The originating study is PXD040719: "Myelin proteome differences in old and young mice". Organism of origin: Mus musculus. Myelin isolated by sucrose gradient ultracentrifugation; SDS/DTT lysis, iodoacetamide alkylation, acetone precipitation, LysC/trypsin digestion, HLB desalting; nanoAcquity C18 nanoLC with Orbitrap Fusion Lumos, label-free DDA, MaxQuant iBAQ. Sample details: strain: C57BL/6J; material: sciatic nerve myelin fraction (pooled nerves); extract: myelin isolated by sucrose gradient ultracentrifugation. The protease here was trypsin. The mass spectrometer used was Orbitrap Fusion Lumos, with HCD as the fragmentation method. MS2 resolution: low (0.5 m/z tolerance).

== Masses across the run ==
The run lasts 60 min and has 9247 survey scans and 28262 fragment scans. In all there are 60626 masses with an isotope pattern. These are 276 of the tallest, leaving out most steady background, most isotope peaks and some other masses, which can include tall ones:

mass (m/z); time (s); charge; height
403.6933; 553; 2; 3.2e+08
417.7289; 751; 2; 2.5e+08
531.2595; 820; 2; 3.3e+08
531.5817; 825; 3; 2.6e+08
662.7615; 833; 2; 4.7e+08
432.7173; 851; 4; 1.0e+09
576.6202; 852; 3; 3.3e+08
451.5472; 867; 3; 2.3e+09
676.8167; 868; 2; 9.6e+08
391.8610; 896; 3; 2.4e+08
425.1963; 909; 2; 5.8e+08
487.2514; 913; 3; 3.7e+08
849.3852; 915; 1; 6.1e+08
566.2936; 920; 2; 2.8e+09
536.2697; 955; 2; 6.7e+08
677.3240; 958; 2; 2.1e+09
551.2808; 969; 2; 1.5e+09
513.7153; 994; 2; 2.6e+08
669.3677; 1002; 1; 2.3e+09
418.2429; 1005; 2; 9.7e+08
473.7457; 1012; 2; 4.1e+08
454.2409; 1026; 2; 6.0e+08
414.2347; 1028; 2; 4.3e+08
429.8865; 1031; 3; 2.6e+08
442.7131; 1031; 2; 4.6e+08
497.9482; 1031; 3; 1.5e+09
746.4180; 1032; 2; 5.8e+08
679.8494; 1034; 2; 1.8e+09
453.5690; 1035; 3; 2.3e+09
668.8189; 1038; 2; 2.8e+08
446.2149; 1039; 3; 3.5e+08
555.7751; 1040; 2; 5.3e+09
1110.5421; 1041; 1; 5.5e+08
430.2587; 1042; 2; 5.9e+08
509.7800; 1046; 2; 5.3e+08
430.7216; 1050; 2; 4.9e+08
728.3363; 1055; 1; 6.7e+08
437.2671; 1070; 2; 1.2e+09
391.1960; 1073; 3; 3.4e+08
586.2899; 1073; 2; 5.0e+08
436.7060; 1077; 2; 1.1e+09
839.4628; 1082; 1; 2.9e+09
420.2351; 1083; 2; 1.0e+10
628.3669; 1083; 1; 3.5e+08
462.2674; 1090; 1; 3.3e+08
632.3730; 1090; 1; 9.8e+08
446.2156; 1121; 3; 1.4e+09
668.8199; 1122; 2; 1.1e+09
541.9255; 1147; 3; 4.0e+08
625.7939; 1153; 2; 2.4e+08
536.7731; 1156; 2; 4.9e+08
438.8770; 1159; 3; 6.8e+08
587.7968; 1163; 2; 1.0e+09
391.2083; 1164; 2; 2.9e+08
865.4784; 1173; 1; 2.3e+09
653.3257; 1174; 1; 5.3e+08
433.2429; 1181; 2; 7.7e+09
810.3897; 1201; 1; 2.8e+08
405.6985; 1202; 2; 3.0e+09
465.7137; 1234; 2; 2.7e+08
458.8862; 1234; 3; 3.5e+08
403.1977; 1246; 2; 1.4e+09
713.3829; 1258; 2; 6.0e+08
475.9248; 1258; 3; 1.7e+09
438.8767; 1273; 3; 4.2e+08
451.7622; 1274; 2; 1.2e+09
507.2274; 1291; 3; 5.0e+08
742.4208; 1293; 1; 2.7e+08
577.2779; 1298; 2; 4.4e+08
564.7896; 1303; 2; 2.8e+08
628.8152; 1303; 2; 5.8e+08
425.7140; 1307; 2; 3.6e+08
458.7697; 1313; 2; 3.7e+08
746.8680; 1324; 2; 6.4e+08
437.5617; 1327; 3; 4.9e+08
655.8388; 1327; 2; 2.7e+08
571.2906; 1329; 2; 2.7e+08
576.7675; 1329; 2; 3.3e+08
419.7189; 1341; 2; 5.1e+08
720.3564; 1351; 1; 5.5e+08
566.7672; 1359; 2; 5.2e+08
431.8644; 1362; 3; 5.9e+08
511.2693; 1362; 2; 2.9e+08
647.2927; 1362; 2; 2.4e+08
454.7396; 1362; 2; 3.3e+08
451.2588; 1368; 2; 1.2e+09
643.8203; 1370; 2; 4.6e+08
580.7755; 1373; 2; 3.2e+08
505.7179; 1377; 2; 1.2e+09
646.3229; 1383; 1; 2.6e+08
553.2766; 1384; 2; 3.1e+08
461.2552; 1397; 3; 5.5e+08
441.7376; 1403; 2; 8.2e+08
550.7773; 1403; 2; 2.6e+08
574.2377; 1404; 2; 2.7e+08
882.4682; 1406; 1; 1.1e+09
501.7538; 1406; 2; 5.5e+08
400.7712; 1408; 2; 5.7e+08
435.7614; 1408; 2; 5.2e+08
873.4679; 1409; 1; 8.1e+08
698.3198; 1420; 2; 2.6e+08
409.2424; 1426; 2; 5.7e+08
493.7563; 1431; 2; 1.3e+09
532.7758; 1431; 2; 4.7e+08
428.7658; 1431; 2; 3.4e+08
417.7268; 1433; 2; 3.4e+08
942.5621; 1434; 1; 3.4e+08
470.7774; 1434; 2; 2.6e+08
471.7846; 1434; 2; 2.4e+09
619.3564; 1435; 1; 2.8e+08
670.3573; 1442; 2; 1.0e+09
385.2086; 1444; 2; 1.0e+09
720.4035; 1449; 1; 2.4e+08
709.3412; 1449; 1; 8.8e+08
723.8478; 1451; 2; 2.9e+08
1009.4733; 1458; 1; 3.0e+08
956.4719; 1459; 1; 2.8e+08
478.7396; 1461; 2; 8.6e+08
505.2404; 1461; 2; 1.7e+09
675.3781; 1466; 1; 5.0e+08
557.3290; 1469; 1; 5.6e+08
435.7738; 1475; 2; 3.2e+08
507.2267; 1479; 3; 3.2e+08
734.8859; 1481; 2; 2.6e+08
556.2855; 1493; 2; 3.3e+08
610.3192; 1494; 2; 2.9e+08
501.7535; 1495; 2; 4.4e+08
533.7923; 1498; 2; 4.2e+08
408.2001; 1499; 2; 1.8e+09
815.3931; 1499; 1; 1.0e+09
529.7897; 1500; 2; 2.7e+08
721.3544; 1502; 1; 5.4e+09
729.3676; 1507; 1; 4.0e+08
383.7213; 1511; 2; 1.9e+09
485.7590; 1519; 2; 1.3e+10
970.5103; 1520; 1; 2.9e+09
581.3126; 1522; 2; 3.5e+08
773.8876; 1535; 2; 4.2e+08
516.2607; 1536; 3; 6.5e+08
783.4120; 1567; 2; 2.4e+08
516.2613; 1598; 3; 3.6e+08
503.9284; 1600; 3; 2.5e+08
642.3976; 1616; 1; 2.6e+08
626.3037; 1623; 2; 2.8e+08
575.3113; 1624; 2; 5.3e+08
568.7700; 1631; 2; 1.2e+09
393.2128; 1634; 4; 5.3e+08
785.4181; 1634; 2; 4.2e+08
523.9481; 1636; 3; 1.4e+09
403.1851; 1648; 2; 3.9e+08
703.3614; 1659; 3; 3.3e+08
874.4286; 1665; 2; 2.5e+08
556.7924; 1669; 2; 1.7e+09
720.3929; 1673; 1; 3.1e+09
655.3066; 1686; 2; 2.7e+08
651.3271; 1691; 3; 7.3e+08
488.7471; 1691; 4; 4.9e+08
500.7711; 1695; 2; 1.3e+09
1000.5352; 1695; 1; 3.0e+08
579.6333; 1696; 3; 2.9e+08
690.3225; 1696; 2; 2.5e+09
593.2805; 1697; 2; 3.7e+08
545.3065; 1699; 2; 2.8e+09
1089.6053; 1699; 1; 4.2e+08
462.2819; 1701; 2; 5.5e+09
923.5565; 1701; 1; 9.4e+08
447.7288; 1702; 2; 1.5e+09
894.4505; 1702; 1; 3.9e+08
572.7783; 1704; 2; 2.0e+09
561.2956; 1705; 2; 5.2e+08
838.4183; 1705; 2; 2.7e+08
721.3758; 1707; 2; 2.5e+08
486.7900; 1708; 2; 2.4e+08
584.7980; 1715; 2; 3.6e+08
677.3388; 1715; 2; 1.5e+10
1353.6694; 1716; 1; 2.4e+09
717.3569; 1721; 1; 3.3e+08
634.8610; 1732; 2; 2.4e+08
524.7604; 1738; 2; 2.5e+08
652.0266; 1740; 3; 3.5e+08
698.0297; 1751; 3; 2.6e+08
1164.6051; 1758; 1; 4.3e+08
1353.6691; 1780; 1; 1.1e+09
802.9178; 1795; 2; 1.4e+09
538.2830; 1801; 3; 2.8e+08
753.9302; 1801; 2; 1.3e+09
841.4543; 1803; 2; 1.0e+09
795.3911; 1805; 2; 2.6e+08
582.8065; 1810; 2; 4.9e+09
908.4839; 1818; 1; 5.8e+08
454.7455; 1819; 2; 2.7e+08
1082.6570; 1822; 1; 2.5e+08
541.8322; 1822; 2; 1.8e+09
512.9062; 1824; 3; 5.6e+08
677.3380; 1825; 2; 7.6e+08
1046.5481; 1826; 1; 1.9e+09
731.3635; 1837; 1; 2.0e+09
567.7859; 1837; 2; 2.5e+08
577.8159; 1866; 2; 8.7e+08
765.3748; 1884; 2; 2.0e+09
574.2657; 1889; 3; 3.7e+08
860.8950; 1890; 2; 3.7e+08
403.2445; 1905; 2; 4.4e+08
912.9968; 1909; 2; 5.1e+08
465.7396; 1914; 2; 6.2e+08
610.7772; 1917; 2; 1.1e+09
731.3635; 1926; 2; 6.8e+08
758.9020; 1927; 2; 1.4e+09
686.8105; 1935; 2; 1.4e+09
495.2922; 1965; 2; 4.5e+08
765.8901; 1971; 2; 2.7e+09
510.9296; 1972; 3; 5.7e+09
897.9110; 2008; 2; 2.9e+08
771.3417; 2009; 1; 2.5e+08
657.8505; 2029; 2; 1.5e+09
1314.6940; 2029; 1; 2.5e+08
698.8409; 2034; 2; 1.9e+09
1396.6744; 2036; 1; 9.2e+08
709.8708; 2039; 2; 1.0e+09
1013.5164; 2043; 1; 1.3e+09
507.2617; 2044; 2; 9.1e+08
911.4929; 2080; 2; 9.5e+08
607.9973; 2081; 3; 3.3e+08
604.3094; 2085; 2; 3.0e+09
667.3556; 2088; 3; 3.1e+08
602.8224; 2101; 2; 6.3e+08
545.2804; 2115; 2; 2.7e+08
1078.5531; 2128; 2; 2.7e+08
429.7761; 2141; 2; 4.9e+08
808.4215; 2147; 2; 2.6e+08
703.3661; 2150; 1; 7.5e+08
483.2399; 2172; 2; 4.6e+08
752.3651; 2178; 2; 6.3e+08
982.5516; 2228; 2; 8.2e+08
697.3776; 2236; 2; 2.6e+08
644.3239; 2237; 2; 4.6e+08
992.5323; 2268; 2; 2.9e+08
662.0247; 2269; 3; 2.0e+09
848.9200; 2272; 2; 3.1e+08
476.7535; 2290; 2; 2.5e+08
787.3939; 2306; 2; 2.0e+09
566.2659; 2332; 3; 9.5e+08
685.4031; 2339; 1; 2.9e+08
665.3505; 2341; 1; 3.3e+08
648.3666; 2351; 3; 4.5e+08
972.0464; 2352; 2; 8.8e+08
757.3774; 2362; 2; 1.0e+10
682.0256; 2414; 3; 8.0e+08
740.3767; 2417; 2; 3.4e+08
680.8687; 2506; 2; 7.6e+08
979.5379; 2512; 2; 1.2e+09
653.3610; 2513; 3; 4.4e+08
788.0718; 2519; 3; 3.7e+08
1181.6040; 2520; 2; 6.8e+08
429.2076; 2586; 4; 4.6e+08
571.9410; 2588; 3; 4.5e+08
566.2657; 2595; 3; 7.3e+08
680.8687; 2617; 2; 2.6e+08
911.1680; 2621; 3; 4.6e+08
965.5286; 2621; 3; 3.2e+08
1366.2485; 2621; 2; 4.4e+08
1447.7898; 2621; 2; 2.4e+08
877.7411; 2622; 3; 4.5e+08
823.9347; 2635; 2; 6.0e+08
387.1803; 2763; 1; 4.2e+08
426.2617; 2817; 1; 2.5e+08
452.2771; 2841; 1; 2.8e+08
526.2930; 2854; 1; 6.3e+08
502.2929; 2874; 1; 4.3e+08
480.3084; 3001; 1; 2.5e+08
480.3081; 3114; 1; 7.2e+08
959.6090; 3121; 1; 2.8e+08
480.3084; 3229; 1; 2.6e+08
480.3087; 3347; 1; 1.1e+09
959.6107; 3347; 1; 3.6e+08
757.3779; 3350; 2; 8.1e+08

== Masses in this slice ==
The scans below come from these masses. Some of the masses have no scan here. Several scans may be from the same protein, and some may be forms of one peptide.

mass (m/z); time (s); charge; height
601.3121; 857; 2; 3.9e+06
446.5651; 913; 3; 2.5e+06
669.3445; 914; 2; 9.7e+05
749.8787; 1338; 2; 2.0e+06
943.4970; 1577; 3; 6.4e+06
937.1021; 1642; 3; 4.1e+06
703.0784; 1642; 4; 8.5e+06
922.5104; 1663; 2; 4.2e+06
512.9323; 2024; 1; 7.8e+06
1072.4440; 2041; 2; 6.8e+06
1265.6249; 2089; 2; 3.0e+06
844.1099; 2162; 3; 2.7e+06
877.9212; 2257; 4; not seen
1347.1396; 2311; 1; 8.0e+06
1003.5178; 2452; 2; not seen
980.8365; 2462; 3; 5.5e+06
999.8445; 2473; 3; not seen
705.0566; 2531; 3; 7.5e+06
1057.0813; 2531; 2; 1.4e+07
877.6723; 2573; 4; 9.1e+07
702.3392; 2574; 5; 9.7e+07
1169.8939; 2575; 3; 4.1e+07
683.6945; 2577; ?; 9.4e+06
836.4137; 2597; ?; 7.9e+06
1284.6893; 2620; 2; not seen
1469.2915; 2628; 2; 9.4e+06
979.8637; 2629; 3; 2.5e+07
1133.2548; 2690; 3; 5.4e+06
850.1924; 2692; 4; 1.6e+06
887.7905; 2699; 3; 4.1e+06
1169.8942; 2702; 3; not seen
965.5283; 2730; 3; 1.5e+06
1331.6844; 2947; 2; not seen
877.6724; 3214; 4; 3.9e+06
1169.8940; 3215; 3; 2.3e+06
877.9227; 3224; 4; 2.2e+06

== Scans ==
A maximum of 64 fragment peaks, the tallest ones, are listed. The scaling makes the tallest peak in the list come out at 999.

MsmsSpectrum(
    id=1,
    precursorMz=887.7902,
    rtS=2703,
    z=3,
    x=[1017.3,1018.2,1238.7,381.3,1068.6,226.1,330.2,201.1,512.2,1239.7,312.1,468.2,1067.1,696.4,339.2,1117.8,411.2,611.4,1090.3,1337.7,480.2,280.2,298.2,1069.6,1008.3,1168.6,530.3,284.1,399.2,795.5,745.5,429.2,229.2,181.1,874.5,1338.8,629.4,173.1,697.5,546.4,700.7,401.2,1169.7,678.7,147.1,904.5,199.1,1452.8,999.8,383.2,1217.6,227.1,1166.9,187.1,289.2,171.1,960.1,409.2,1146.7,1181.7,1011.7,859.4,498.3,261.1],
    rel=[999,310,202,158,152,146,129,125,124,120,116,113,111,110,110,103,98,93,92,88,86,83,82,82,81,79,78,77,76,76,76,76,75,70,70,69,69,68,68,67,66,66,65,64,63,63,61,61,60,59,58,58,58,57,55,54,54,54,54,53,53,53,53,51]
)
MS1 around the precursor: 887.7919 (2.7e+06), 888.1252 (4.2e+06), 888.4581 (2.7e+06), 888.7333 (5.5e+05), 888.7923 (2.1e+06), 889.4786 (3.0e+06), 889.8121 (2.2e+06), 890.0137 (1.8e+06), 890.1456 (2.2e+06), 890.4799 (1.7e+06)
Interpretation: MPTVTVPQLELDVGLGHEAQAGEAAK
Reliability: 0.99
From: Periaxin (Prx, O55103)
Fragment matches: {"y1": 147.1, "a2 or y2-NH3": 201.1, "b2": 229.2, "y3": 289.2, "b3-H2O": 312.1, "b3": 330.2, "b4-H2O": 411.2, "b4": 429.2, "b5-H2O": 512.2, "b5": 530.3, "y6": 546.4, "b6": 629.4, "y8": 745.5, "y9": 874.5, "y18^2": 904.5, "y20-H2O^2": 1008.3, "y10": 1011.7, "y20^2": 1017.3, "y11": 1068.6, "y11+i": 1069.6, "y23^2": 1166.9, "y12": 1181.7, "y13": 1238.7, "y13+i": 1239.7, "y14": 1337.7, "y14+i": 1338.8, "y15": 1452.8}

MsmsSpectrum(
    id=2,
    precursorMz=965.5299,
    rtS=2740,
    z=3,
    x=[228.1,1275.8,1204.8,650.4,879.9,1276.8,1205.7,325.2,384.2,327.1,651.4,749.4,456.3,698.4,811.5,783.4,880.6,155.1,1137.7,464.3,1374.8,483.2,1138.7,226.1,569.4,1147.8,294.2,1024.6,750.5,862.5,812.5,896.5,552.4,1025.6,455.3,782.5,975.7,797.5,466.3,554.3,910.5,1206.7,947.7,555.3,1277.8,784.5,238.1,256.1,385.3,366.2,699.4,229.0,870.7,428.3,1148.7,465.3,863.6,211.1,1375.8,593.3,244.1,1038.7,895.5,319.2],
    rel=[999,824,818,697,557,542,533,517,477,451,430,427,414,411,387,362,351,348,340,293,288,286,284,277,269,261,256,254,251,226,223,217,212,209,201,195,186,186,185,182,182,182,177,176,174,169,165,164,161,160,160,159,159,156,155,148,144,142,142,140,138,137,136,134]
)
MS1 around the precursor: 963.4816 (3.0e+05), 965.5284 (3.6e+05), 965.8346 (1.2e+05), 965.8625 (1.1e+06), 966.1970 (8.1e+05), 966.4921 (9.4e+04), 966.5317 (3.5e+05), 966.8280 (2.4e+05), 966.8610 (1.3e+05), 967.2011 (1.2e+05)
Interpretation: VQVPQVMLELPGTQVAGGDLLVGEGIFK
Reliability: 0.99
From: Periaxin (Prx, O55103)
Fragment matches: {"b2-NH3": 211.1, "b2": 228.1, "y2": 294.2, "b3": 327.1, "y4": 464.3, "b5": 552.4, "y5": 593.3, "y6": 650.4, "y7": 749.4, "y7+i": 750.5, "b7": 782.5, "y8": 862.5, "y8+i": 863.6, "y18-H2O^2": 870.7, "y18^2": 879.9, "b8": 895.5, "y9": 975.7, "b9": 1024.6, "b9+i": 1025.6, "b10": 1137.7, "b10+i": 1138.7, "y11": 1147.8, "y11+i": 1148.7, "y12": 1204.8, "y12+i": 1205.7, "y13": 1275.8, "y13+i": 1276.8, "y14 or b27^2": 1374.8}

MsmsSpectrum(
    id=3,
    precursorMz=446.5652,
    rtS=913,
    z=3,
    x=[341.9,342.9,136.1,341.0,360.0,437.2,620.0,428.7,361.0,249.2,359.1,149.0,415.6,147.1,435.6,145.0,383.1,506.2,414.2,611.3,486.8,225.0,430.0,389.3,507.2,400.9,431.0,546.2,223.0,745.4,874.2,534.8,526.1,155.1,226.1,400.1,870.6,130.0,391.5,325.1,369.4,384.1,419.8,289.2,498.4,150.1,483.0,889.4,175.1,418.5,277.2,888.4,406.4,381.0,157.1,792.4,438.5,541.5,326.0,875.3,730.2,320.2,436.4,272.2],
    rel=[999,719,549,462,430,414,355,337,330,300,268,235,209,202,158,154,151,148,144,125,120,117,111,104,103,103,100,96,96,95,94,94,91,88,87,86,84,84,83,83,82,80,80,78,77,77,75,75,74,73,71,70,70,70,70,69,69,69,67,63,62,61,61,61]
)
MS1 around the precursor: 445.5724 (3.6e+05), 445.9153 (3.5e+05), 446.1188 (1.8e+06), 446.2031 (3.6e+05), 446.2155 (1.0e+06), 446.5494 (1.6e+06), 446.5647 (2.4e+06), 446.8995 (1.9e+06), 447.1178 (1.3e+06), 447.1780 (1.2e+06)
Compared with scan 1, the neutral mass is about 1323.68 Da lighter. Recurring here: that scan's y1, y3, y6 and y8.
Interpretation: VGLGHEAQAGEAAK
Reliability: 0.99
From: Periaxin (Prx, O55103)
Fragment matches: {"y1-NH3": 130.0, "y1": 147.1, "b2": 157.1, "y3-NH3": 272.2, "y3": 289.2, "y4-H2O": 400.1, "y10^2": 506.2, "y11^2": 534.8, "y6": 546.2, "y13^2": 620.0, "y8": 745.4, "b8": 792.4}

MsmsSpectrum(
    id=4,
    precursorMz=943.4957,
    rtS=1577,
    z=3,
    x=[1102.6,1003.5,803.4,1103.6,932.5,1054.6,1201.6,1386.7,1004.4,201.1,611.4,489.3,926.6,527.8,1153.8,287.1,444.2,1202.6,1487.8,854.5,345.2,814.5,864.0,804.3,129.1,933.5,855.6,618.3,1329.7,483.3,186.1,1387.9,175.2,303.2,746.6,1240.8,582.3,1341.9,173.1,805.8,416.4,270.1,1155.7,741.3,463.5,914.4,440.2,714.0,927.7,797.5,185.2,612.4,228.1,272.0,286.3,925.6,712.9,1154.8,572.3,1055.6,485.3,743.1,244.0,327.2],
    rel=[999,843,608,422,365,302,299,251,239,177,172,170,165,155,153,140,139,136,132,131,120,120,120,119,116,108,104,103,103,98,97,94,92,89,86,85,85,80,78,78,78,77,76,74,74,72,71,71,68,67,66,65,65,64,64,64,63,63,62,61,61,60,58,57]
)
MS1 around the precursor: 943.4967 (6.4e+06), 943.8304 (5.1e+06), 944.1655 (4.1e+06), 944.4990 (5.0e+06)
Interpretation: VTSGVKPSGLQVSTTGQVVAEGQESVQR
Reliability: 0.99
From: Periaxin (Prx, O55103)
Fragment matches: {"y1": 175.2, "b2": 201.1, "b3-H2O": 270.1, "y2-NH3": 286.3, "b6^2": 287.1, "y2": 303.2, "b4-H2O": 327.2, "b4": 345.2, "a5": 416.4, "b5": 444.2, "y4": 489.3, "b11^2": 527.8, "b6": 572.3, "y5": 618.3, "b15-H2O^2": 712.9, "y6": 746.6, "y7": 803.4, "y7+i": 804.3, "b17^2": 814.5, "b18^2": 864.0, "y8-H2O": 914.4, "b10": 926.6, "b10+i": 927.7, "y8": 932.5, "y8+i": 933.5, "y9": 1003.5, "y9+i": 1004.4, "b11": 1054.6, "b11+i": 1055.6, "y10": 1102.6, "y10+i": 1103.6, "b12": 1153.8, "b12+i": 1154.8, "y11": 1201.6, "y11+i": 1202.6, "b13": 1240.8, "y12": 1329.7, "b14": 1341.9, "y13": 1386.7, "y13+i": 1387.9, "y14": 1487.8}

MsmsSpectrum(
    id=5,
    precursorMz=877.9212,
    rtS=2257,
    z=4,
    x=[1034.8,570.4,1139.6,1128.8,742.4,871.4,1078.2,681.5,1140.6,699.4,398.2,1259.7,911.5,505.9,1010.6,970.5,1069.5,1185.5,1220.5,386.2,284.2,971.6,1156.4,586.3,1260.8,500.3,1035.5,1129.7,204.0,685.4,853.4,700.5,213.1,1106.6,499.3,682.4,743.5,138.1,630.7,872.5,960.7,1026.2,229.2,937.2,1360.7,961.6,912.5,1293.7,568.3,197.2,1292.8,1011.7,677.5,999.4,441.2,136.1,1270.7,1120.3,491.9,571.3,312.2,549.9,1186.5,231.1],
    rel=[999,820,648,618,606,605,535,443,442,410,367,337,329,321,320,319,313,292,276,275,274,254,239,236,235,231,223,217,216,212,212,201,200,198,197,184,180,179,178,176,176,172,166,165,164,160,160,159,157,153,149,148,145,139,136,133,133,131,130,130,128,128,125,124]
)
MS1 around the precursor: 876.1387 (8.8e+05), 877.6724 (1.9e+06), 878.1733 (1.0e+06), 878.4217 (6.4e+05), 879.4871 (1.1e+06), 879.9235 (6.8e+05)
Interpretation: TFHLSLPDVELTSPVSSHAEYQVVEGDGDGGHK with an M+1 precursor
Reliability: 0.70
Competing matches: TFHLSLPDVELTSPVSSHAEYQ[Deamidated]VVEGDGDGGHK, 0.10
The 1 Da shift has two readings: isotope or deamidation.
From: Periaxin (Prx, O55103), if the peptide is right
Fragment matches for the leading candidate: {"Imm-Y": 136.1, "b2-H2O": 231.1, "y2": 284.2, "b3": 386.2, "y4": 398.2, "b4": 499.3, "b9^2": 505.9, "b5-H2O": 568.3, "y6": 570.4, "y6+i": 571.3, "b5": 586.3, "b12^2": 677.5, "y7": 685.4, "b6": 699.4, "b6+i": 700.5, "y8": 742.4, "y8+i": 743.5, "y9-H2O": 853.4, "y9": 871.4, "y9+i": 872.5, "b8": 911.5, "b8+i": 912.5, "y10": 970.5, "b28^3": 999.4, "b9": 1010.6, "b9+i": 1011.7, "y20^2": 1034.8, "y11": 1069.5, "y21^2": 1078.2, "y22^2": 1128.8, "b10": 1139.6, "b10+i": 1140.6, "b21^2": 1156.4, "y23^2": 1185.5, "b22^2": 1220.5, "y13": 1360.7}

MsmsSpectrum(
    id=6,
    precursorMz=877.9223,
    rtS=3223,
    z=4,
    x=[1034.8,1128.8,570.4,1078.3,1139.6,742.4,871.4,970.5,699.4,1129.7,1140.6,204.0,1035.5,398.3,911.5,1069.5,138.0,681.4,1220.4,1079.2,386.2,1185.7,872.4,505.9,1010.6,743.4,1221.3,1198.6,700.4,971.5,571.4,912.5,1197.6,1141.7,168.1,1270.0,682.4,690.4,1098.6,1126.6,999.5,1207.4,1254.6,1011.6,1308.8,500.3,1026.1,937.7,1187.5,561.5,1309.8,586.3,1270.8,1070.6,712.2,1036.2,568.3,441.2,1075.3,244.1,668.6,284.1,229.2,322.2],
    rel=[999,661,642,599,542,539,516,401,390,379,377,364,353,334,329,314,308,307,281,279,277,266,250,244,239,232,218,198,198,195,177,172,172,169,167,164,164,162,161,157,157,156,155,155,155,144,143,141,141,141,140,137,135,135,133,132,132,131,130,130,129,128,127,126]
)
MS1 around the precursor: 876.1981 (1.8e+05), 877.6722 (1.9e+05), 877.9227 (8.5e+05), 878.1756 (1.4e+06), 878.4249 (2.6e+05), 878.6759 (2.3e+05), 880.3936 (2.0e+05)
Interpretation: TFHLSLPDVELTSPVSSHAEYQVVEGDGDGGHK with an M+1 precursor
Reliability: 0.90
From: Periaxin (Prx, O55103)
Fragment matches: {"y2": 284.1, "b3": 386.2, "y4": 398.3, "b9^2": 505.9, "b5-H2O": 568.3, "y6 or b10^2": 570.4, "b5": 586.3, "b6": 699.4, "b6+i": 700.4, "y8": 742.4, "y8+i": 743.4, "y9": 871.4, "y9+i": 872.4, "b8": 911.5, "b8+i": 912.5, "y10": 970.5, "y10+i": 971.5, "b28^3": 999.5, "y20^2": 1034.8, "y11": 1069.5, "y11+i": 1070.6, "y21^2": 1078.3, "y22^2": 1128.8, "b10": 1139.6, "b10+i": 1140.6, "y12": 1197.6, "b22^2": 1220.4, "b23^2": 1270.0}

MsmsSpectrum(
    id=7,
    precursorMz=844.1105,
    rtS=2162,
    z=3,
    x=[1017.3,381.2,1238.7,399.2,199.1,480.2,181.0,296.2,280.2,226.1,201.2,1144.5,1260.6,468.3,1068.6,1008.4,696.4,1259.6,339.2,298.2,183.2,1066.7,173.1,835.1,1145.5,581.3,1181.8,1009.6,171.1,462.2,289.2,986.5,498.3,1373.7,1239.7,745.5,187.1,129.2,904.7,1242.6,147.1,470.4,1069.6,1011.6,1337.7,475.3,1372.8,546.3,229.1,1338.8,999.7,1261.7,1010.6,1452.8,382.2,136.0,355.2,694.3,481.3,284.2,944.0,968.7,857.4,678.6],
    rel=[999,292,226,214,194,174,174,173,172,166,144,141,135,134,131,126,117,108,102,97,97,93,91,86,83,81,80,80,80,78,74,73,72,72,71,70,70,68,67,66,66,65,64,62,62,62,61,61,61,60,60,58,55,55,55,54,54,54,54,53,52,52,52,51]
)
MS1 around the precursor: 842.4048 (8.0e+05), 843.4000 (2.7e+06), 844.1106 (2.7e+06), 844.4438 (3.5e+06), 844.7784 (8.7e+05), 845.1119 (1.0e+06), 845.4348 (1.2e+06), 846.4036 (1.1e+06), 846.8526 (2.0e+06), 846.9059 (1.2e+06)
Relative to scan 1, the neutral mass is about 131.04 Da lighter. Shared peaks include that scan's y10, y11, y12, y13, y14, y15, y18^2 and y20^2. Moved by the same mass: scan 1's b3 to 199.1 (b2 here), b4 to 298.2 (b3 here), b5 to 399.2 (b4 here), b6 to 498.3 (b5 here).
Interpretation: PTVTVPQLELDVGLGHEAQAGEAAK
Reliability: 0.99
From: Periaxin (Prx, O55103)
Fragment matches: {"y1-H2O": 129.2, "y1": 147.1, "a2": 171.1, "b2-H2O": 181.0, "b2": 199.1, "y2-NH3": 201.2, "b3-H2O": 280.2, "y3": 289.2, "b3": 298.2, "b4-H2O": 381.2, "b4-H2O+i": 382.2, "b4": 399.2, "a5": 470.4, "y5": 475.3, "b5-H2O": 480.2, "b5-H2O+i": 481.3, "b5": 498.3, "y6": 546.3, "y8": 745.5, "y9-NH3": 857.4, "y18^2": 904.7, "y19^2": 968.7, "y10": 1011.6, "y20^2": 1017.3, "y21^2": 1066.7, "y11": 1068.6, "y11+i": 1069.6, "y12": 1181.8, "y13": 1238.7, "y13+i": 1239.7, "y14": 1337.7, "y14+i": 1338.8, "y15": 1452.8}

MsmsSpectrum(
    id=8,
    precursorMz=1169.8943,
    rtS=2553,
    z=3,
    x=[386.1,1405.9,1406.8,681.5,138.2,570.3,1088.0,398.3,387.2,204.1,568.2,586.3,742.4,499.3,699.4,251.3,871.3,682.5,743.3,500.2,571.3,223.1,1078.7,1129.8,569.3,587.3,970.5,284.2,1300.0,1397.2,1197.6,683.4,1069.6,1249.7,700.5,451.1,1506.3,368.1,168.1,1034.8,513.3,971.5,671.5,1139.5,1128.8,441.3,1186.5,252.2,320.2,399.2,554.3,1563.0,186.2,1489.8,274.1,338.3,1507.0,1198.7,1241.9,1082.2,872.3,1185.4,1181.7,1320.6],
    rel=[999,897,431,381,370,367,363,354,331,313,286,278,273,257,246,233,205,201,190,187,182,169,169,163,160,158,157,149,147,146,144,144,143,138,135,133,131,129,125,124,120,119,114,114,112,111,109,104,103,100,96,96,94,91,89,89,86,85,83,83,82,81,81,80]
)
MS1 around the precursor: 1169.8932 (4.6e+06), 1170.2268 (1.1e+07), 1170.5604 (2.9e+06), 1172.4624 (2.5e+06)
Interpretation: TFHLSLPDVELTSPVSSHAEYQVVEGDGDGGHK
Reliability: 0.99
From: Periaxin (Prx, O55103)
Fragment matches: {"y2": 284.2, "b3-H2O": 368.1, "b3": 386.1, "b3+i": 387.2, "y4": 398.3, "y4+i": 399.2, "b4": 499.3, "y5": 513.3, "b5-H2O": 568.2, "y6": 570.3, "y6+i": 571.3, "b5": 586.3, "b6": 699.4, "b6+i": 700.5, "y8": 742.4, "y9": 871.3, "y9+i": 872.3, "y10": 970.5, "y10+i": 971.5, "y20^2": 1034.8, "y11": 1069.6, "y22^2": 1128.8, "b10": 1139.5, "y23^2": 1185.4, "y12": 1197.6, "y12+i": 1198.7, "y24^2": 1249.7}

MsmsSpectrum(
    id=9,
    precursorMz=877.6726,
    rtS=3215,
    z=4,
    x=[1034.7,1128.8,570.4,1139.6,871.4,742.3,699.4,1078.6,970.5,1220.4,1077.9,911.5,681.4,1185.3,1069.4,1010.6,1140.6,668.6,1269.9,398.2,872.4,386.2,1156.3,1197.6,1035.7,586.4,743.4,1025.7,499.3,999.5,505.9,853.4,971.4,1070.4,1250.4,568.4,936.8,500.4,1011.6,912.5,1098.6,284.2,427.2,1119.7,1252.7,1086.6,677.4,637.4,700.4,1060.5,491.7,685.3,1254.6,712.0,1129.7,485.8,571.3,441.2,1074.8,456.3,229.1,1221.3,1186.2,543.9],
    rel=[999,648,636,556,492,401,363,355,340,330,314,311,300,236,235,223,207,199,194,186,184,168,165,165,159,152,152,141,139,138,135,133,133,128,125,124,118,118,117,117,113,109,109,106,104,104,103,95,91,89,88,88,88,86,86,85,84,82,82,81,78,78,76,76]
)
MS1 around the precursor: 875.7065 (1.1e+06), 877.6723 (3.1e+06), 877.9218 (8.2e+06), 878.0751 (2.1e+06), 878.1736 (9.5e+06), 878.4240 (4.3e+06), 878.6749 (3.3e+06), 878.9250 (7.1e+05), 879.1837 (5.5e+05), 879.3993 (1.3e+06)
Same neutral mass as scan 8, in a different charge state, but 11 min later. The peaks in common include scan 8's y6, y8, y9, y10, y12, y20^2, y22^2 and y23^2.
Interpretation: TFHLSLPDVELTSPVSSHAEYQVVEGDGDGGHK
Reliability: 0.99
From: Periaxin (Prx, O55103)
Fragment matches: {"y2": 284.2, "b3": 386.2, "y4": 398.2, "b8^2": 456.3, "y10^2": 485.8, "b4": 499.3, "b9^2": 505.9, "b5-H2O": 568.4, "y6": 570.4, "y6+i": 571.3, "b5": 586.4, "b12^2": 677.4, "b6-H2O": 681.4, "y7": 685.3, "b6": 699.4, "b6+i": 700.4, "y8": 742.3, "y8+i": 743.4, "y9-H2O or b16-H2O^2": 853.4, "y9": 871.4, "y9+i": 872.4, "b8": 911.5, "b8+i": 912.5, "y10": 970.5, "y10+i": 971.4, "b28^3": 999.5, "b9": 1010.6, "b9+i": 1011.6, "y20-H2O^2": 1025.7, "y20^2": 1034.7, "b20^2": 1074.8, "y21^2": 1077.9, "y22-H2O^2": 1119.7, "y22^2": 1128.8, "b10": 1139.6, "b10+i": 1140.6, "b21^2": 1156.3, "y23^2": 1185.3, "y12": 1197.6, "b22^2": 1220.4, "b11": 1252.7, "b23^2": 1269.9}

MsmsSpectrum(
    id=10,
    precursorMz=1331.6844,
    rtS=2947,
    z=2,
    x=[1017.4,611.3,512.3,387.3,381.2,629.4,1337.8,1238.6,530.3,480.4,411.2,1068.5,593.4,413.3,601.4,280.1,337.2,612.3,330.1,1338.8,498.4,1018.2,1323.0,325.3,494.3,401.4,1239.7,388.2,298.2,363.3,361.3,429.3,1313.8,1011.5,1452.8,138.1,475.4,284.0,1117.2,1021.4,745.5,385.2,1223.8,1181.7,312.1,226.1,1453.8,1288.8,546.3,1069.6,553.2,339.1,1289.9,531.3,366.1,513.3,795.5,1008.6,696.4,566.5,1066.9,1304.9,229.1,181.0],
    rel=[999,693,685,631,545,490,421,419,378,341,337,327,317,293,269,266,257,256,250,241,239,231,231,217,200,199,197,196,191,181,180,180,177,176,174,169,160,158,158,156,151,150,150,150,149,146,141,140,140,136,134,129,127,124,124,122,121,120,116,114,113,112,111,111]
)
Interpretation: MPTVTVPQLELDVGLGHEAQAGEAAK with an M+1 precursor
Reliability: 0.99
From: Periaxin (Prx, O55103)
Fragment matches: {"b2": 229.1, "b3-H2O": 312.1, "b3": 330.1, "b4-H2O": 411.2, "b4": 429.3, "b5-H2O": 512.3, "b5-H2O+i": 513.3, "b5": 530.3, "b5+i": 531.3, "y6": 546.3, "a6": 601.4, "b6-H2O": 611.3, "b6-H2O+i": 612.3, "b6": 629.4, "y8": 745.5, "y10": 1011.5, "y20^2": 1017.4, "y21^2": 1066.9, "y11": 1068.5, "y11+i": 1069.6, "y22^2": 1117.2, "y12 or a11": 1181.7, "y13": 1238.6, "y13+i": 1239.7, "y14": 1337.8, "y14+i": 1338.8, "y15": 1452.8, "y15+i": 1453.8}

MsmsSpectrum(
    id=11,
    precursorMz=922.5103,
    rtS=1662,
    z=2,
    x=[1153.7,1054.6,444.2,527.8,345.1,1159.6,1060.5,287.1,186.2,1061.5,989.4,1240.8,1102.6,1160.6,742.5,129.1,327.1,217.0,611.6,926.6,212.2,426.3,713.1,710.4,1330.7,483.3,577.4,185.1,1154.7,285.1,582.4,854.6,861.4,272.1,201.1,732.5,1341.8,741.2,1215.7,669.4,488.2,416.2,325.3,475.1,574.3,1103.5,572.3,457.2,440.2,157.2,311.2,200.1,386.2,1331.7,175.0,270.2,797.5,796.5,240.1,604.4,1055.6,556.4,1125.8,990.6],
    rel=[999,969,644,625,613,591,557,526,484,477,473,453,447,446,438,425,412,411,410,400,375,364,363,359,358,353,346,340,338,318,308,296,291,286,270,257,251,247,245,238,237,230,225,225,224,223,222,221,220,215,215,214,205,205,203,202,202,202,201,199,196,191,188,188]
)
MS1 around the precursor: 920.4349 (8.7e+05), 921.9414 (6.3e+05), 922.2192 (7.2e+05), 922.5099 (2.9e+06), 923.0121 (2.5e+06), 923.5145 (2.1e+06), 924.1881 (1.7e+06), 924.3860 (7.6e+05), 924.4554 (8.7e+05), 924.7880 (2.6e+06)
Relative to scan 4, this peptide measures about 984.46 Da lighter. Recurring here: that scan's b5, b6, b10, b11, b11^2, b12, b13 and b14. Moved by the same mass: that scan's y11 to 217.0 (y2 here).
Interpretation: VTSGVKPSGLQVSTTGQVV
Reliability: 0.99
From: Periaxin (Prx, O55103)
Fragment matches: {"b2": 201.1, "y2": 217.0, "b3-H2O": 270.2, "b4-H2O or y3-H2O": 327.1, "y3 or b4": 345.1, "a5": 416.2, "b5-H2O": 426.3, "b5": 444.2, "b11^2": 527.8, "b6": 572.3, "b12^2": 577.4, "y6": 604.4, "b7": 669.4, "b9-NH3": 796.5, "b10": 926.6, "b11": 1054.6, "b11+i": 1055.6, "b12": 1153.7, "b12+i": 1154.7, "b13": 1240.8, "b14": 1341.8}

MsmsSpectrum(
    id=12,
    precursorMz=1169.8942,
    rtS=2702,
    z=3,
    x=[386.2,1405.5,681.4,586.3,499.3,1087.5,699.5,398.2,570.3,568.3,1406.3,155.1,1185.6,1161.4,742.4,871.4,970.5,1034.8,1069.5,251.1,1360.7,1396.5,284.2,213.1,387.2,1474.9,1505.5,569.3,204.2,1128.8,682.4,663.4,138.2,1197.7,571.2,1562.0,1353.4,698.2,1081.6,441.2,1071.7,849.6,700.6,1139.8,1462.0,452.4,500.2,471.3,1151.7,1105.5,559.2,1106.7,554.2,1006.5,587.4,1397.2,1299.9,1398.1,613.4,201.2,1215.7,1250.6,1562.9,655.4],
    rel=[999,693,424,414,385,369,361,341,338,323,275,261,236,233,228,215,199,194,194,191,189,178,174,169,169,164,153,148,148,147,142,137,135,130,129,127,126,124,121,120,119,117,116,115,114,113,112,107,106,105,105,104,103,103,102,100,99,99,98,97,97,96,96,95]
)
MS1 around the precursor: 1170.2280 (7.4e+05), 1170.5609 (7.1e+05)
Same precursor as scan 8, but 2 min later. The peaks in common include that scan's y6, y8, y9, y10, y11, y12, y20^2 and y22^2.
Interpretation: TFHLSLPDVELTSPVSSHAEYQVVEGDGDGGHK
Reliability: 0.99
From: Periaxin (Prx, O55103)
Fragment matches: {"y2": 284.2, "b3": 386.2, "b3+i": 387.2, "y4": 398.2, "a4": 471.3, "b4": 499.3, "b4+i": 500.2, "b5-H2O": 568.3, "b5-H2O+i": 569.3, "y6": 570.3, "y6+i": 571.2, "b5": 586.3, "b5+i": 587.4, "b6-H2O": 681.4, "b6-H2O+i": 682.4, "b6": 699.5, "b6+i": 700.6, "y8": 742.4, "y16^2": 849.6, "y9": 871.4, "y10": 970.5, "y20^2": 1034.8, "y11": 1069.5, "y31^3": 1087.5, "y22^2": 1128.8, "y12": 1197.7, "y13": 1360.7, "y27^2": 1405.5, "y28^2": 1462.0, "y29^2": 1505.5, "y30^2": 1562.0}

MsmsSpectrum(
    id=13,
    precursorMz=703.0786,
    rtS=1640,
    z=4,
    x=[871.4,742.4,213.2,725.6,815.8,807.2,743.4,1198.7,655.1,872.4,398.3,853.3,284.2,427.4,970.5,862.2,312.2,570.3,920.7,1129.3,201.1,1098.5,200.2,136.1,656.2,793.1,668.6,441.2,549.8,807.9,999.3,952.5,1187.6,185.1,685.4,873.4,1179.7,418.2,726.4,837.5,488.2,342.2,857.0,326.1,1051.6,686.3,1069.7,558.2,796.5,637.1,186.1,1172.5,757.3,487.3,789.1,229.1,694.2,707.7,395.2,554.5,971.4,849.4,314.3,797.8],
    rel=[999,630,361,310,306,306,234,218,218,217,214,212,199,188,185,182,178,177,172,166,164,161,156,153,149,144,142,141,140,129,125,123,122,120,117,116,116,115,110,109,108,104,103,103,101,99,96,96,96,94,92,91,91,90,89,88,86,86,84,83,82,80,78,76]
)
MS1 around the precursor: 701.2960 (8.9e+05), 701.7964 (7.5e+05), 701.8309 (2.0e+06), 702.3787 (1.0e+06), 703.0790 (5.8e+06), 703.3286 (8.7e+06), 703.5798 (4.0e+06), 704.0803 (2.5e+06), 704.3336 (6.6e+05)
Compared with scan 12, this peptide measures about 698.38 Da lighter. The peaks in common include that scan's y4, y6, y9, y10 and y16^2.
Interpretation: PDVELTSPVSSHAEYQVVEGDGDGGHK
Reliability: 0.99
From: Periaxin (Prx, O55103)
Fragment matches: {"Imm-Y": 136.1, "a2": 185.1, "b2": 213.2, "y2 or a3": 284.2, "b3": 312.2, "y4": 398.3, "b4": 441.2, "y6": 570.3, "y7": 685.4, "b14^2": 725.6, "b7 or y8": 742.4, "b15-H2O^2": 797.8, "b15^2": 807.2, "y16^2": 849.4, "b16-H2O^2": 862.2, "y9": 871.4, "y9+i": 872.4, "b17^2": 920.7, "y10-H2O": 952.5, "y10": 970.5, "y10+i": 971.4}

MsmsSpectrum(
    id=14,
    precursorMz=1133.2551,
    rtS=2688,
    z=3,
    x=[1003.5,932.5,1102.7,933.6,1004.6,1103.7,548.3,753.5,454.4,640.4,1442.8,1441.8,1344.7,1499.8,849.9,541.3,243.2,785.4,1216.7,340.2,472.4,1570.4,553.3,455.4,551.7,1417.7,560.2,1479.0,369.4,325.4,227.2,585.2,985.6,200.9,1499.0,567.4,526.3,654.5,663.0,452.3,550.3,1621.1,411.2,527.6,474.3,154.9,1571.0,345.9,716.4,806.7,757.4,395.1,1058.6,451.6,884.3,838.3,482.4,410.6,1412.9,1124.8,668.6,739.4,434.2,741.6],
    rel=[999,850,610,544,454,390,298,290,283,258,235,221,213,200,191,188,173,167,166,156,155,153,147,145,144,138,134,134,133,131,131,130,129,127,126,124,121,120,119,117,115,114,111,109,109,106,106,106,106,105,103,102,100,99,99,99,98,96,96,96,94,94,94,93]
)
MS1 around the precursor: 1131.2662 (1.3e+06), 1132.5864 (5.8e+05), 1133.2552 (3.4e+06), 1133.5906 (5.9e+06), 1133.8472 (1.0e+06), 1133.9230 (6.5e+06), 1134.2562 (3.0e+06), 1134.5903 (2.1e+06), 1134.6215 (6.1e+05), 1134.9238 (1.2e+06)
Interpretation: VSTLGISLPQVELASFGEAGPEIVAPSAEGTAGSR
Reliability: 0.90
From: Periaxin (Prx, O55103)
Fragment matches: {"y5-NH3": 474.3, "y6": 548.3, "b6-H2O": 553.3, "b7-H2O": 640.4, "b8-H2O": 753.5, "y17^2": 785.4, "y18^2": 849.9, "y10": 932.5, "y10+i": 933.6, "y11-H2O": 985.6, "y11": 1003.5, "y11+i": 1004.6, "y12": 1102.7, "y12+i": 1103.7, "y14": 1344.7, "y15": 1441.8, "y15+i": 1442.8}

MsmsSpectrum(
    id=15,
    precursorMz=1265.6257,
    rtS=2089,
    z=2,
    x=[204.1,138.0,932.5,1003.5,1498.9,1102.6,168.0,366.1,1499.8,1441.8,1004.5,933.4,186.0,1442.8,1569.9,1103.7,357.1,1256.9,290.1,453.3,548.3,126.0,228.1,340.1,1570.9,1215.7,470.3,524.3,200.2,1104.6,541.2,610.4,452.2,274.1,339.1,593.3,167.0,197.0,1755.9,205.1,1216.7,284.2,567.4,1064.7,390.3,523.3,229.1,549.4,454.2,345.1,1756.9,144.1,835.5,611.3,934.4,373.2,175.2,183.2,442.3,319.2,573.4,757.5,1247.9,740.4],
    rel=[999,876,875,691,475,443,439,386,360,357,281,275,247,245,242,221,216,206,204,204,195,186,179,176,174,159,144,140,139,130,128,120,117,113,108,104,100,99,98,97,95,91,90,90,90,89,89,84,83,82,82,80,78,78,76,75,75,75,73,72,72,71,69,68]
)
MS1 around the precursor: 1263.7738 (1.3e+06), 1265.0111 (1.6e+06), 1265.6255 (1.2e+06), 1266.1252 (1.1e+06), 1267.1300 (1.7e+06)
Against scan 14, this peptide measures about 867.51 Da lighter. The peaks in common include scan 14's y6, y10, y11, y12 and y15.
Interpretation: QVELASFGEAGPEIVAPSAEGTAGSR
Reliability: 0.99
From: Periaxin (Prx, O55103)
Fragment matches: {"y1": 175.2, "a2": 200.2, "b2": 228.1, "y3": 319.2, "b3-H2O": 339.1, "b3-NH3": 340.1, "b3": 357.1, "y4-NH3": 373.2, "y4": 390.3, "a4": 442.3, "b4-H2O": 452.2, "b4-NH3": 453.3, "b4-NH3+i": 454.2, "b4": 470.3, "b5-H2O": 523.3, "b5-NH3": 524.3, "b5": 541.2, "y6": 548.3, "y6+i": 549.4, "b6-H2O": 610.4, "b7-H2O": 757.5, "y9": 835.5, "y10": 932.5, "y10+i": 933.4, "y11": 1003.5, "y12": 1102.6, "y12+i": 1103.7, "y13": 1215.7, "y13+i": 1216.7, "precursor-H2O^2": 1256.9, "y15": 1441.8, "y15+i": 1442.8, "y16": 1498.9, "y16+i": 1499.8, "y17": 1569.9, "y17+i": 1570.9, "y19": 1755.9, "y19+i": 1756.9}

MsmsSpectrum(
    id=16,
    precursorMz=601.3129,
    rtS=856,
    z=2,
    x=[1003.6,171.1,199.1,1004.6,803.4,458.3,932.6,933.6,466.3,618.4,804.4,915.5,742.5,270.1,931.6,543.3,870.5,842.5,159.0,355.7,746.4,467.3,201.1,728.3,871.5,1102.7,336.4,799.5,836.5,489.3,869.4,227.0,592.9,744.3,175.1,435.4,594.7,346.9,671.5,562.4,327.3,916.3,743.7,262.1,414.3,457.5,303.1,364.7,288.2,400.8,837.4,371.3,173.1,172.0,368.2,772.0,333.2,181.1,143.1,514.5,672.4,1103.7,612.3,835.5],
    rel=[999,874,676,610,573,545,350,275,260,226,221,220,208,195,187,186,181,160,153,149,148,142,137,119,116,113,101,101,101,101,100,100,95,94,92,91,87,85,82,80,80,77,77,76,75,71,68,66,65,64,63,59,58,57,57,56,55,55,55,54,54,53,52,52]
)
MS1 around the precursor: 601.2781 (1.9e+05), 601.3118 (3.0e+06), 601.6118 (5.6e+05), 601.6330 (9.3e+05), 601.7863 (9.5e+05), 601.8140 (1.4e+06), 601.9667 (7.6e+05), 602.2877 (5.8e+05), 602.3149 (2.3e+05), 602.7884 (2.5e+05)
Relative to scan 4, this peptide measures about 1626.85 Da lighter. Recurring here: scan 4's y2, y4, y5, y6, y7, y8, y9 and y10.
Interpretation: VVAEGQESVQR
Reliability: 0.99
From: Periaxin (Prx, O55103)
Fragment matches: {"a2": 171.1, "y1": 175.1, "b2-H2O": 181.1, "b2": 199.1, "b3": 270.1, "y2": 303.1, "y6-H2O^2": 364.7, "a4": 371.3, "y4": 489.3, "y5": 618.4, "y6": 746.4, "y7": 803.4, "y7+i": 804.4, "y8-NH3": 915.5, "y8": 932.6, "y9": 1003.6, "y9+i": 1004.6, "y10": 1102.7, "y10+i": 1103.7}

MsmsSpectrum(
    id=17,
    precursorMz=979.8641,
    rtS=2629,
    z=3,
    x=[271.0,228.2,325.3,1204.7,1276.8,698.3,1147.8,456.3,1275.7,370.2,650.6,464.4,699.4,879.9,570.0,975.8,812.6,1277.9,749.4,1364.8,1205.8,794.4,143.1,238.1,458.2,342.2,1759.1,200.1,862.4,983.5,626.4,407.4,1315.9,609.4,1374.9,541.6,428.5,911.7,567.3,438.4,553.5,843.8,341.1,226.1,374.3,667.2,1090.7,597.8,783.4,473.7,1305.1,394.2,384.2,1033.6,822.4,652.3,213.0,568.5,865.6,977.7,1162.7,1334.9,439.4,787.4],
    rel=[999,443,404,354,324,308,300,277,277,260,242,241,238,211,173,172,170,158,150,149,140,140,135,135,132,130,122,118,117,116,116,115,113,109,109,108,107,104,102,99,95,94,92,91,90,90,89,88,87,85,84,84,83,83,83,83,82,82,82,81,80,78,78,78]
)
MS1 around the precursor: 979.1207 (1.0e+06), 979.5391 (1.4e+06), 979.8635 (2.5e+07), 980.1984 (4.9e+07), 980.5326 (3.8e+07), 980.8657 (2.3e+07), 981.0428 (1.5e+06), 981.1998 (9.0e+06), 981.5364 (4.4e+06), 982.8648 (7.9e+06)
Compared with scan 2, the neutral mass is about 43.00 Da heavier. The peaks in common include that scan's y6, y7, y8, y9, y11, y12, y13 and y18^2. Moved by the same mass: that scan's b2 to 271.0, b3 to 370.2.
Interpretation: [Carbamyl]-VQVPQVMLELPGTQVAGGDLLVGEGIFK
Reliability: 0.85
From: Periaxin (Prx, O55103)
Fragment matches: {"b1": 143.1, "b2": 271.0, "a3": 342.2, "b3": 370.2, "y3": 407.4, "y4": 464.4, "a5": 567.3, "y6": 650.6, "y7": 749.4, "y8": 862.4, "y18^2": 879.9, "y9": 975.8, "y10": 1090.7, "y11": 1147.8, "b10-H2O": 1162.7, "y12": 1204.7, "y12+i": 1205.8, "y13": 1275.7, "b12": 1334.9, "y14": 1374.9}

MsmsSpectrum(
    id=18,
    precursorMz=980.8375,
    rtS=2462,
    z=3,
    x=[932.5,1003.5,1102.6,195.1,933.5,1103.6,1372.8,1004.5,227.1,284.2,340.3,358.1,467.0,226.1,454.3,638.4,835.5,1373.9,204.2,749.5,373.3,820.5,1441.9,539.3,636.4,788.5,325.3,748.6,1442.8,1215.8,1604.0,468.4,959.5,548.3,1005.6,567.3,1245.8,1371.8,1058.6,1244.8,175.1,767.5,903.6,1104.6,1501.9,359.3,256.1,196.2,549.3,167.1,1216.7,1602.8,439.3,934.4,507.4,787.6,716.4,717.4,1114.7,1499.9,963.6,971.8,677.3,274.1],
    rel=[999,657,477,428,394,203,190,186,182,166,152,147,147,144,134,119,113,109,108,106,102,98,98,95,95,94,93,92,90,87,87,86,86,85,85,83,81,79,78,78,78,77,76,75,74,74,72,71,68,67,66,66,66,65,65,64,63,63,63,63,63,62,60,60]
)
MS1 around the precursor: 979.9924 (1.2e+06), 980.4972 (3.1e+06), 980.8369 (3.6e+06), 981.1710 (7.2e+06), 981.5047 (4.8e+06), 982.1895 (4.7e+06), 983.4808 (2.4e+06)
Relative to scan 15, this peptide measures about 410.25 Da heavier. The peaks in common include that scan's y1, y6, y9, y10, y11, y12, y13 and y15. Moved by the same mass: scan 15's b2 to 638.4 (b6 here), b3 to 767.5 (b7 here).
Interpretation: ISLPQVELASFGEAGPEIVAPSAEGTAGSR
Reliability: 0.98
From: Periaxin (Prx, O55103)
Fragment matches: {"y1": 175.1, "y4-NH3": 373.3, "y10^2": 467.0, "b5": 539.3, "y6": 548.3, "b6": 638.4, "y7": 677.3, "y8": 748.6, "b7-H2O": 749.5, "b7": 767.5, "y9": 835.5, "y10": 932.5, "y10+i": 933.5, "y11": 1003.5, "y11+i": 1004.5, "y12": 1102.6, "y12+i": 1103.6, "y13": 1215.8, "b13": 1371.8, "y15": 1441.9, "b15": 1499.9}

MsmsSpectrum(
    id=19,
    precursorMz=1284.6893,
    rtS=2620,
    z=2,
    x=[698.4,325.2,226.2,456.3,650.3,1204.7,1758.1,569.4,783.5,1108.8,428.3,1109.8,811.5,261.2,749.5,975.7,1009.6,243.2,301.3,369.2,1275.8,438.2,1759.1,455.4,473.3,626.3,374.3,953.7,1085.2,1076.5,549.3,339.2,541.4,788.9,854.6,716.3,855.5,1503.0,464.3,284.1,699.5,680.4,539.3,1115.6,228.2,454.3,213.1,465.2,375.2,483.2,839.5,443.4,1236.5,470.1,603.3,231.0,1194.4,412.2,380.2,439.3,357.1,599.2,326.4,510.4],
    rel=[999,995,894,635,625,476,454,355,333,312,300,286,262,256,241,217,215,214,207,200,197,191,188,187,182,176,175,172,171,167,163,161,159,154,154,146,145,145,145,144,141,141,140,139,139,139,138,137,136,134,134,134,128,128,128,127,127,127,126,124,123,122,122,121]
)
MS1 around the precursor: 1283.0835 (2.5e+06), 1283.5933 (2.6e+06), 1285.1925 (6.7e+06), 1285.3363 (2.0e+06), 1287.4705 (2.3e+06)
Against scan 2, the neutral mass is about 326.20 Da lighter. The peaks in common include that scan's y4, y6, y7, y9 and y12. Moved by the same mass: scan 2's b5 to 226.2 (b2 here), b7 to 456.3 (b4 here), b8 to 569.4 (b5 here), b9 to 698.4 (b6 here), b10 to 811.5 (b7 here).
Interpretation: PQVMLELPGTQVAGGDLLVGEGIFK
Reliability: 0.99
From: Periaxin (Prx, O55103)
Fragment matches: {"b2": 226.2, "b3": 325.2, "a4": 428.3, "b4-H2O": 438.2, "b4": 456.3, "y4": 464.3, "a5": 541.4, "b5": 569.4, "y6": 650.3, "b6-H2O": 680.4, "b6": 698.4, "b6+i": 699.5, "y7": 749.5, "a7": 783.5, "b7": 811.5, "y9": 975.7, "y12": 1204.7, "y24^2": 1236.5, "y15": 1503.0, "y18": 1758.1, "y18+i": 1759.1}

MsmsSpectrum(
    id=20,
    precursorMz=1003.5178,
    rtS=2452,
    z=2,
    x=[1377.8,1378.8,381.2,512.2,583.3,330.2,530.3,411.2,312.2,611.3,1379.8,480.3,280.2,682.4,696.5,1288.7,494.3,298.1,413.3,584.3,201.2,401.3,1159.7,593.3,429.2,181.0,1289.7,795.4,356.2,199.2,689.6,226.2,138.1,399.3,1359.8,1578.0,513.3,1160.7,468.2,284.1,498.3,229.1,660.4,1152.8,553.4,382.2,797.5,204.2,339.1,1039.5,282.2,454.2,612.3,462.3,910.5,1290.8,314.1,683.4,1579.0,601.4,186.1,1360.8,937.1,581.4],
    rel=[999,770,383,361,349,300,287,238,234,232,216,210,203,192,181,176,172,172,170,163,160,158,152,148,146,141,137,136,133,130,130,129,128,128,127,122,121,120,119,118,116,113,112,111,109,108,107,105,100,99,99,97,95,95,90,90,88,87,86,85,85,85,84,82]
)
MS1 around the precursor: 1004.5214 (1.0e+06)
Compared with scan 1, this peptide measures about 655.33 Da lighter. The peaks in common include scan 1's b2, b3, b4 and b5. Moved by the same mass: that scan's y10 to 356.2 (y3 here), y11 to 413.3 (y4 here), y13 to 583.3 (y6 here), y14 to 682.4 (y7 here), y15 to 797.5 (y8 here).
Interpretation: MPTVTVPQLELDVGLGHEA
Reliability: 0.99
From: Periaxin (Prx, O55103)
Fragment matches: {"a2 or y2-H2O": 201.2, "b2": 229.1, "b3-H2O": 312.2, "b3": 330.2, "y3-NH3": 339.1, "y3": 356.2, "a4": 401.3, "b4-H2O": 411.2, "y4": 413.3, "b4": 429.2, "b5-H2O": 512.2, "b5-H2O+i": 513.3, "b5": 530.3, "y6": 583.3, "y6+i": 584.3, "a6": 601.4, "b6-H2O": 611.3, "b6-H2O+i": 612.3, "y7": 682.4, "y7+i": 683.4, "y13^2": 689.6, "y8": 797.5, "y9": 910.5, "y10": 1039.5, "y13": 1377.8, "y13+i": 1378.8, "y15": 1578.0, "y15+i": 1579.0}

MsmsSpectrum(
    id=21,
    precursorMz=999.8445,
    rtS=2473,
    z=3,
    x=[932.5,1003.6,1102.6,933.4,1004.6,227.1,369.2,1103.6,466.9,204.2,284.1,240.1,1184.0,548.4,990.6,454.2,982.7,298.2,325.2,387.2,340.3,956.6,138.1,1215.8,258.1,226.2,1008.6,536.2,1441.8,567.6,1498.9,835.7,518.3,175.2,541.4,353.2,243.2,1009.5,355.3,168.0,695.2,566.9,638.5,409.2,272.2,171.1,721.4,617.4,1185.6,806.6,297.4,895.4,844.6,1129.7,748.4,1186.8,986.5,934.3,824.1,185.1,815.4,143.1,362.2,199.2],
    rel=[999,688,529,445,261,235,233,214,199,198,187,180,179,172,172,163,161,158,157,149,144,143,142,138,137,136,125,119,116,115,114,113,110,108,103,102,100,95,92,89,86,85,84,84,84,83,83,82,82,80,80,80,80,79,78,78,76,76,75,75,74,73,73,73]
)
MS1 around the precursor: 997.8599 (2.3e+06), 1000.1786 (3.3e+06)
Against scan 18, this peptide measures about 57.02 Da heavier. Shared peaks include that scan's y6, y8, y10, y10^2, y11, y12, y13 and y15.
Interpretation: GISLPQVELASFGEAGPEIVAPSAEGTAGSR
Reliability: 0.98
From: Periaxin (Prx, O55103)
Fragment matches: {"a2": 143.1, "b2": 171.1, "y1": 175.2, "b3": 258.1, "b4-H2O": 353.2, "y10^2": 466.9, "y6": 548.4, "y15^2": 721.4, "y8": 748.4, "y10": 932.5, "y10+i": 933.4, "b10-H2O": 990.6, "y11": 1003.6, "y11+i": 1004.6, "b10": 1008.6, "b10+i": 1009.5, "y12": 1102.6, "y12+i": 1103.6, "y13": 1215.8, "y15": 1441.8, "y16": 1498.9}

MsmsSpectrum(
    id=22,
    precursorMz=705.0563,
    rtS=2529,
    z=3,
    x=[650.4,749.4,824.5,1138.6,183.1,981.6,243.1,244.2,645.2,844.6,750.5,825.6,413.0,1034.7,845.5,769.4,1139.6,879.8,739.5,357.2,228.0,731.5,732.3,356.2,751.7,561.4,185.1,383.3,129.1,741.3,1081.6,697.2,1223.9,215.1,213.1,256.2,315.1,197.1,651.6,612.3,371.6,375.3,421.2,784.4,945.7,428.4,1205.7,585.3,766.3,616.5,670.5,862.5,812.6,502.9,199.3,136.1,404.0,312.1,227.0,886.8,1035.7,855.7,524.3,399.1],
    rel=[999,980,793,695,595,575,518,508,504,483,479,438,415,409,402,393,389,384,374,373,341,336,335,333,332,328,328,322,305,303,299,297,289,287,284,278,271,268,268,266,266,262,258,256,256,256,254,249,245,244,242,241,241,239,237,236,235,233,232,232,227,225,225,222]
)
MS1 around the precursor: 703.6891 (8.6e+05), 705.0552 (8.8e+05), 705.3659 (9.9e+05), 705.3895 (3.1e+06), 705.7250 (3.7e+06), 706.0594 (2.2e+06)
Compared with scan 19, this peptide measures about 455.22 Da lighter. The peaks in common include that scan's y6 and y7. Moved by the same mass: scan 19's b6 to 243.1 (b2 here), b7 to 356.2 (b3 here).
Interpretation: LELPGTQVAGGDLLVGEGIFK
Reliability: 0.90
From: Periaxin (Prx, O55103)
Fragment matches: {"y1-H2O": 129.1, "a2": 215.1, "b2": 243.1, "b3": 356.2, "y7^2": 375.3, "y6": 650.4, "y6+i": 651.6, "b7": 739.5, "y7": 749.4, "y7+i": 750.5, "y8": 862.5, "y18^2": 879.8, "b12": 1138.6, "b12+i": 1139.6}

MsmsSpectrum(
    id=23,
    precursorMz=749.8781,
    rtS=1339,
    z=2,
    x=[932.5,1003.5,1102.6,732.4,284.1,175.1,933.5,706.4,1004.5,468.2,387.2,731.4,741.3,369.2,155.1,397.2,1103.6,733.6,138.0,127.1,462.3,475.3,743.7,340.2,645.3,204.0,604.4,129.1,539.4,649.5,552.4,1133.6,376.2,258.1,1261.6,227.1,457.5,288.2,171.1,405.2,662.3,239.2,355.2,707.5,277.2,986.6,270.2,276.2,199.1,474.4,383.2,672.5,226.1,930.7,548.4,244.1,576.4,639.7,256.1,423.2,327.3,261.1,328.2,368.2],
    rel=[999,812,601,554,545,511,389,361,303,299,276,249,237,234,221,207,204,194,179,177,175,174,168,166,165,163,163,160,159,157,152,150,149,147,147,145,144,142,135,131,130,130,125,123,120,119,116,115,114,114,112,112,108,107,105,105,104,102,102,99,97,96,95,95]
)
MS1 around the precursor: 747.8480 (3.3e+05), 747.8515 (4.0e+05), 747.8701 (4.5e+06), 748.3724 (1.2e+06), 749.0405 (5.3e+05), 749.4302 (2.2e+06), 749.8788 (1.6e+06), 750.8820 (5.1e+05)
Against scan 15, the neutral mass is about 1031.50 Da lighter. The peaks in common include scan 15's y1, y6, y10, y11 and y12.
Interpretation: GPEIVAPSAEGTAGSR
Reliability: 0.90
From: Periaxin (Prx, O55103)
Fragment matches: {"a2": 127.1, "b2": 155.1, "y1": 175.1, "y2-H2O": 244.1, "a3": 256.1, "b3": 284.1, "a4": 369.2, "b4": 397.2, "a5": 468.2, "a6": 539.4, "y6": 548.4, "y10": 932.5, "y10+i": 933.5, "y11": 1003.5, "y11+i": 1004.5, "y12": 1102.6, "y12+i": 1103.6}

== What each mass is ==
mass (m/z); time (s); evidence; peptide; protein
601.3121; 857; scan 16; VVAEGQESVQR; Prx
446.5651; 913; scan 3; VGLGHEAQAGEAAK; Prx
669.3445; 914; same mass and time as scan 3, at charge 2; VGLGHEAQAGEAAK; Prx
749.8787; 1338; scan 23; GPEIVAPSAEGTAGSR; Prx
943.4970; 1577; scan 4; VTSGVKPSGLQVSTTGQVVAEGQESVQR; Prx
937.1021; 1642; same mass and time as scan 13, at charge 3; PDVELTSPVSSHAEYQVVEGDGDGGHK; Prx
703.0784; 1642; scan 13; PDVELTSPVSSHAEYQVVEGDGDGGHK; Prx
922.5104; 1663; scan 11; VTSGVKPSGLQVSTTGQVV; Prx
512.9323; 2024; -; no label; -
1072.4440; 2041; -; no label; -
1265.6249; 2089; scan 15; QVELASFGEAGPEIVAPSAEGTAGSR; Prx
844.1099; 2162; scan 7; PTVTVPQLELDVGLGHEAQAGEAAK; Prx
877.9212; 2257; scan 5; TFHLSLPDVELTSPVSSHAEYQVVEGDGDGGHK with an M+1 precursor (uncertain); Prx, if the peptide is right
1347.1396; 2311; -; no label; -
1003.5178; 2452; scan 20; MPTVTVPQLELDVGLGHEA; Prx
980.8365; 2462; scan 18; ISLPQVELASFGEAGPEIVAPSAEGTAGSR; Prx
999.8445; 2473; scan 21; GISLPQVELASFGEAGPEIVAPSAEGTAGSR; Prx
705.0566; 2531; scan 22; LELPGTQVAGGDLLVGEGIFK; Prx
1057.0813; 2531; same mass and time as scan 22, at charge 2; LELPGTQVAGGDLLVGEGIFK; Prx
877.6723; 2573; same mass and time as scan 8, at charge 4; TFHLSLPDVELTSPVSSHAEYQVVEGDGDGGHK; Prx
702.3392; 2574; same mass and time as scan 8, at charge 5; TFHLSLPDVELTSPVSSHAEYQVVEGDGDGGHK; Prx
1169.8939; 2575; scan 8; TFHLSLPDVELTSPVSSHAEYQVVEGDGDGGHK; Prx
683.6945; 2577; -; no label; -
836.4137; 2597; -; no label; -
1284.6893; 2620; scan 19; PQVMLELPGTQVAGGDLLVGEGIFK; Prx
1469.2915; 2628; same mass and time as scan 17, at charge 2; [Carbamyl]-VQVPQVMLELPGTQVAGGDLLVGEGIFK; Prx
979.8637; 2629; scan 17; [Carbamyl]-VQVPQVMLELPGTQVAGGDLLVGEGIFK; Prx
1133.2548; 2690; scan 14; VSTLGISLPQVELASFGEAGPEIVAPSAEGTAGSR; Prx
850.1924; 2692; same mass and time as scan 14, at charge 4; VSTLGISLPQVELASFGEAGPEIVAPSAEGTAGSR; Prx
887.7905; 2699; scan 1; MPTVTVPQLELDVGLGHEAQAGEAAK; Prx
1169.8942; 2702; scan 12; TFHLSLPDVELTSPVSSHAEYQVVEGDGDGGHK; Prx
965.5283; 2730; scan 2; VQVPQVMLELPGTQVAGGDLLVGEGIFK; Prx
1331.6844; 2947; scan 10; MPTVTVPQLELDVGLGHEAQAGEAAK with an M+1 precursor; Prx
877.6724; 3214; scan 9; TFHLSLPDVELTSPVSSHAEYQVVEGDGDGGHK; Prx
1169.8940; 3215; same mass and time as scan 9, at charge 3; TFHLSLPDVELTSPVSSHAEYQVVEGDGDGGHK; Prx
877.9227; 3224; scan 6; TFHLSLPDVELTSPVSSHAEYQVVEGDGDGGHK with an M+1 precursor; Prx

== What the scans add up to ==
- Scans 1, 2, 3, 4, 6, 7, 8, 9, 10, 11, 12, 13, 14, 15, 16, 17, 18, 19, 20, 21, 22 and 23: 17 peptides of Periaxin (Prx, O55103). These scans cover residues 1058-1174 and 1205-1237 of its 1391 residues. Scan 5 may belong here too.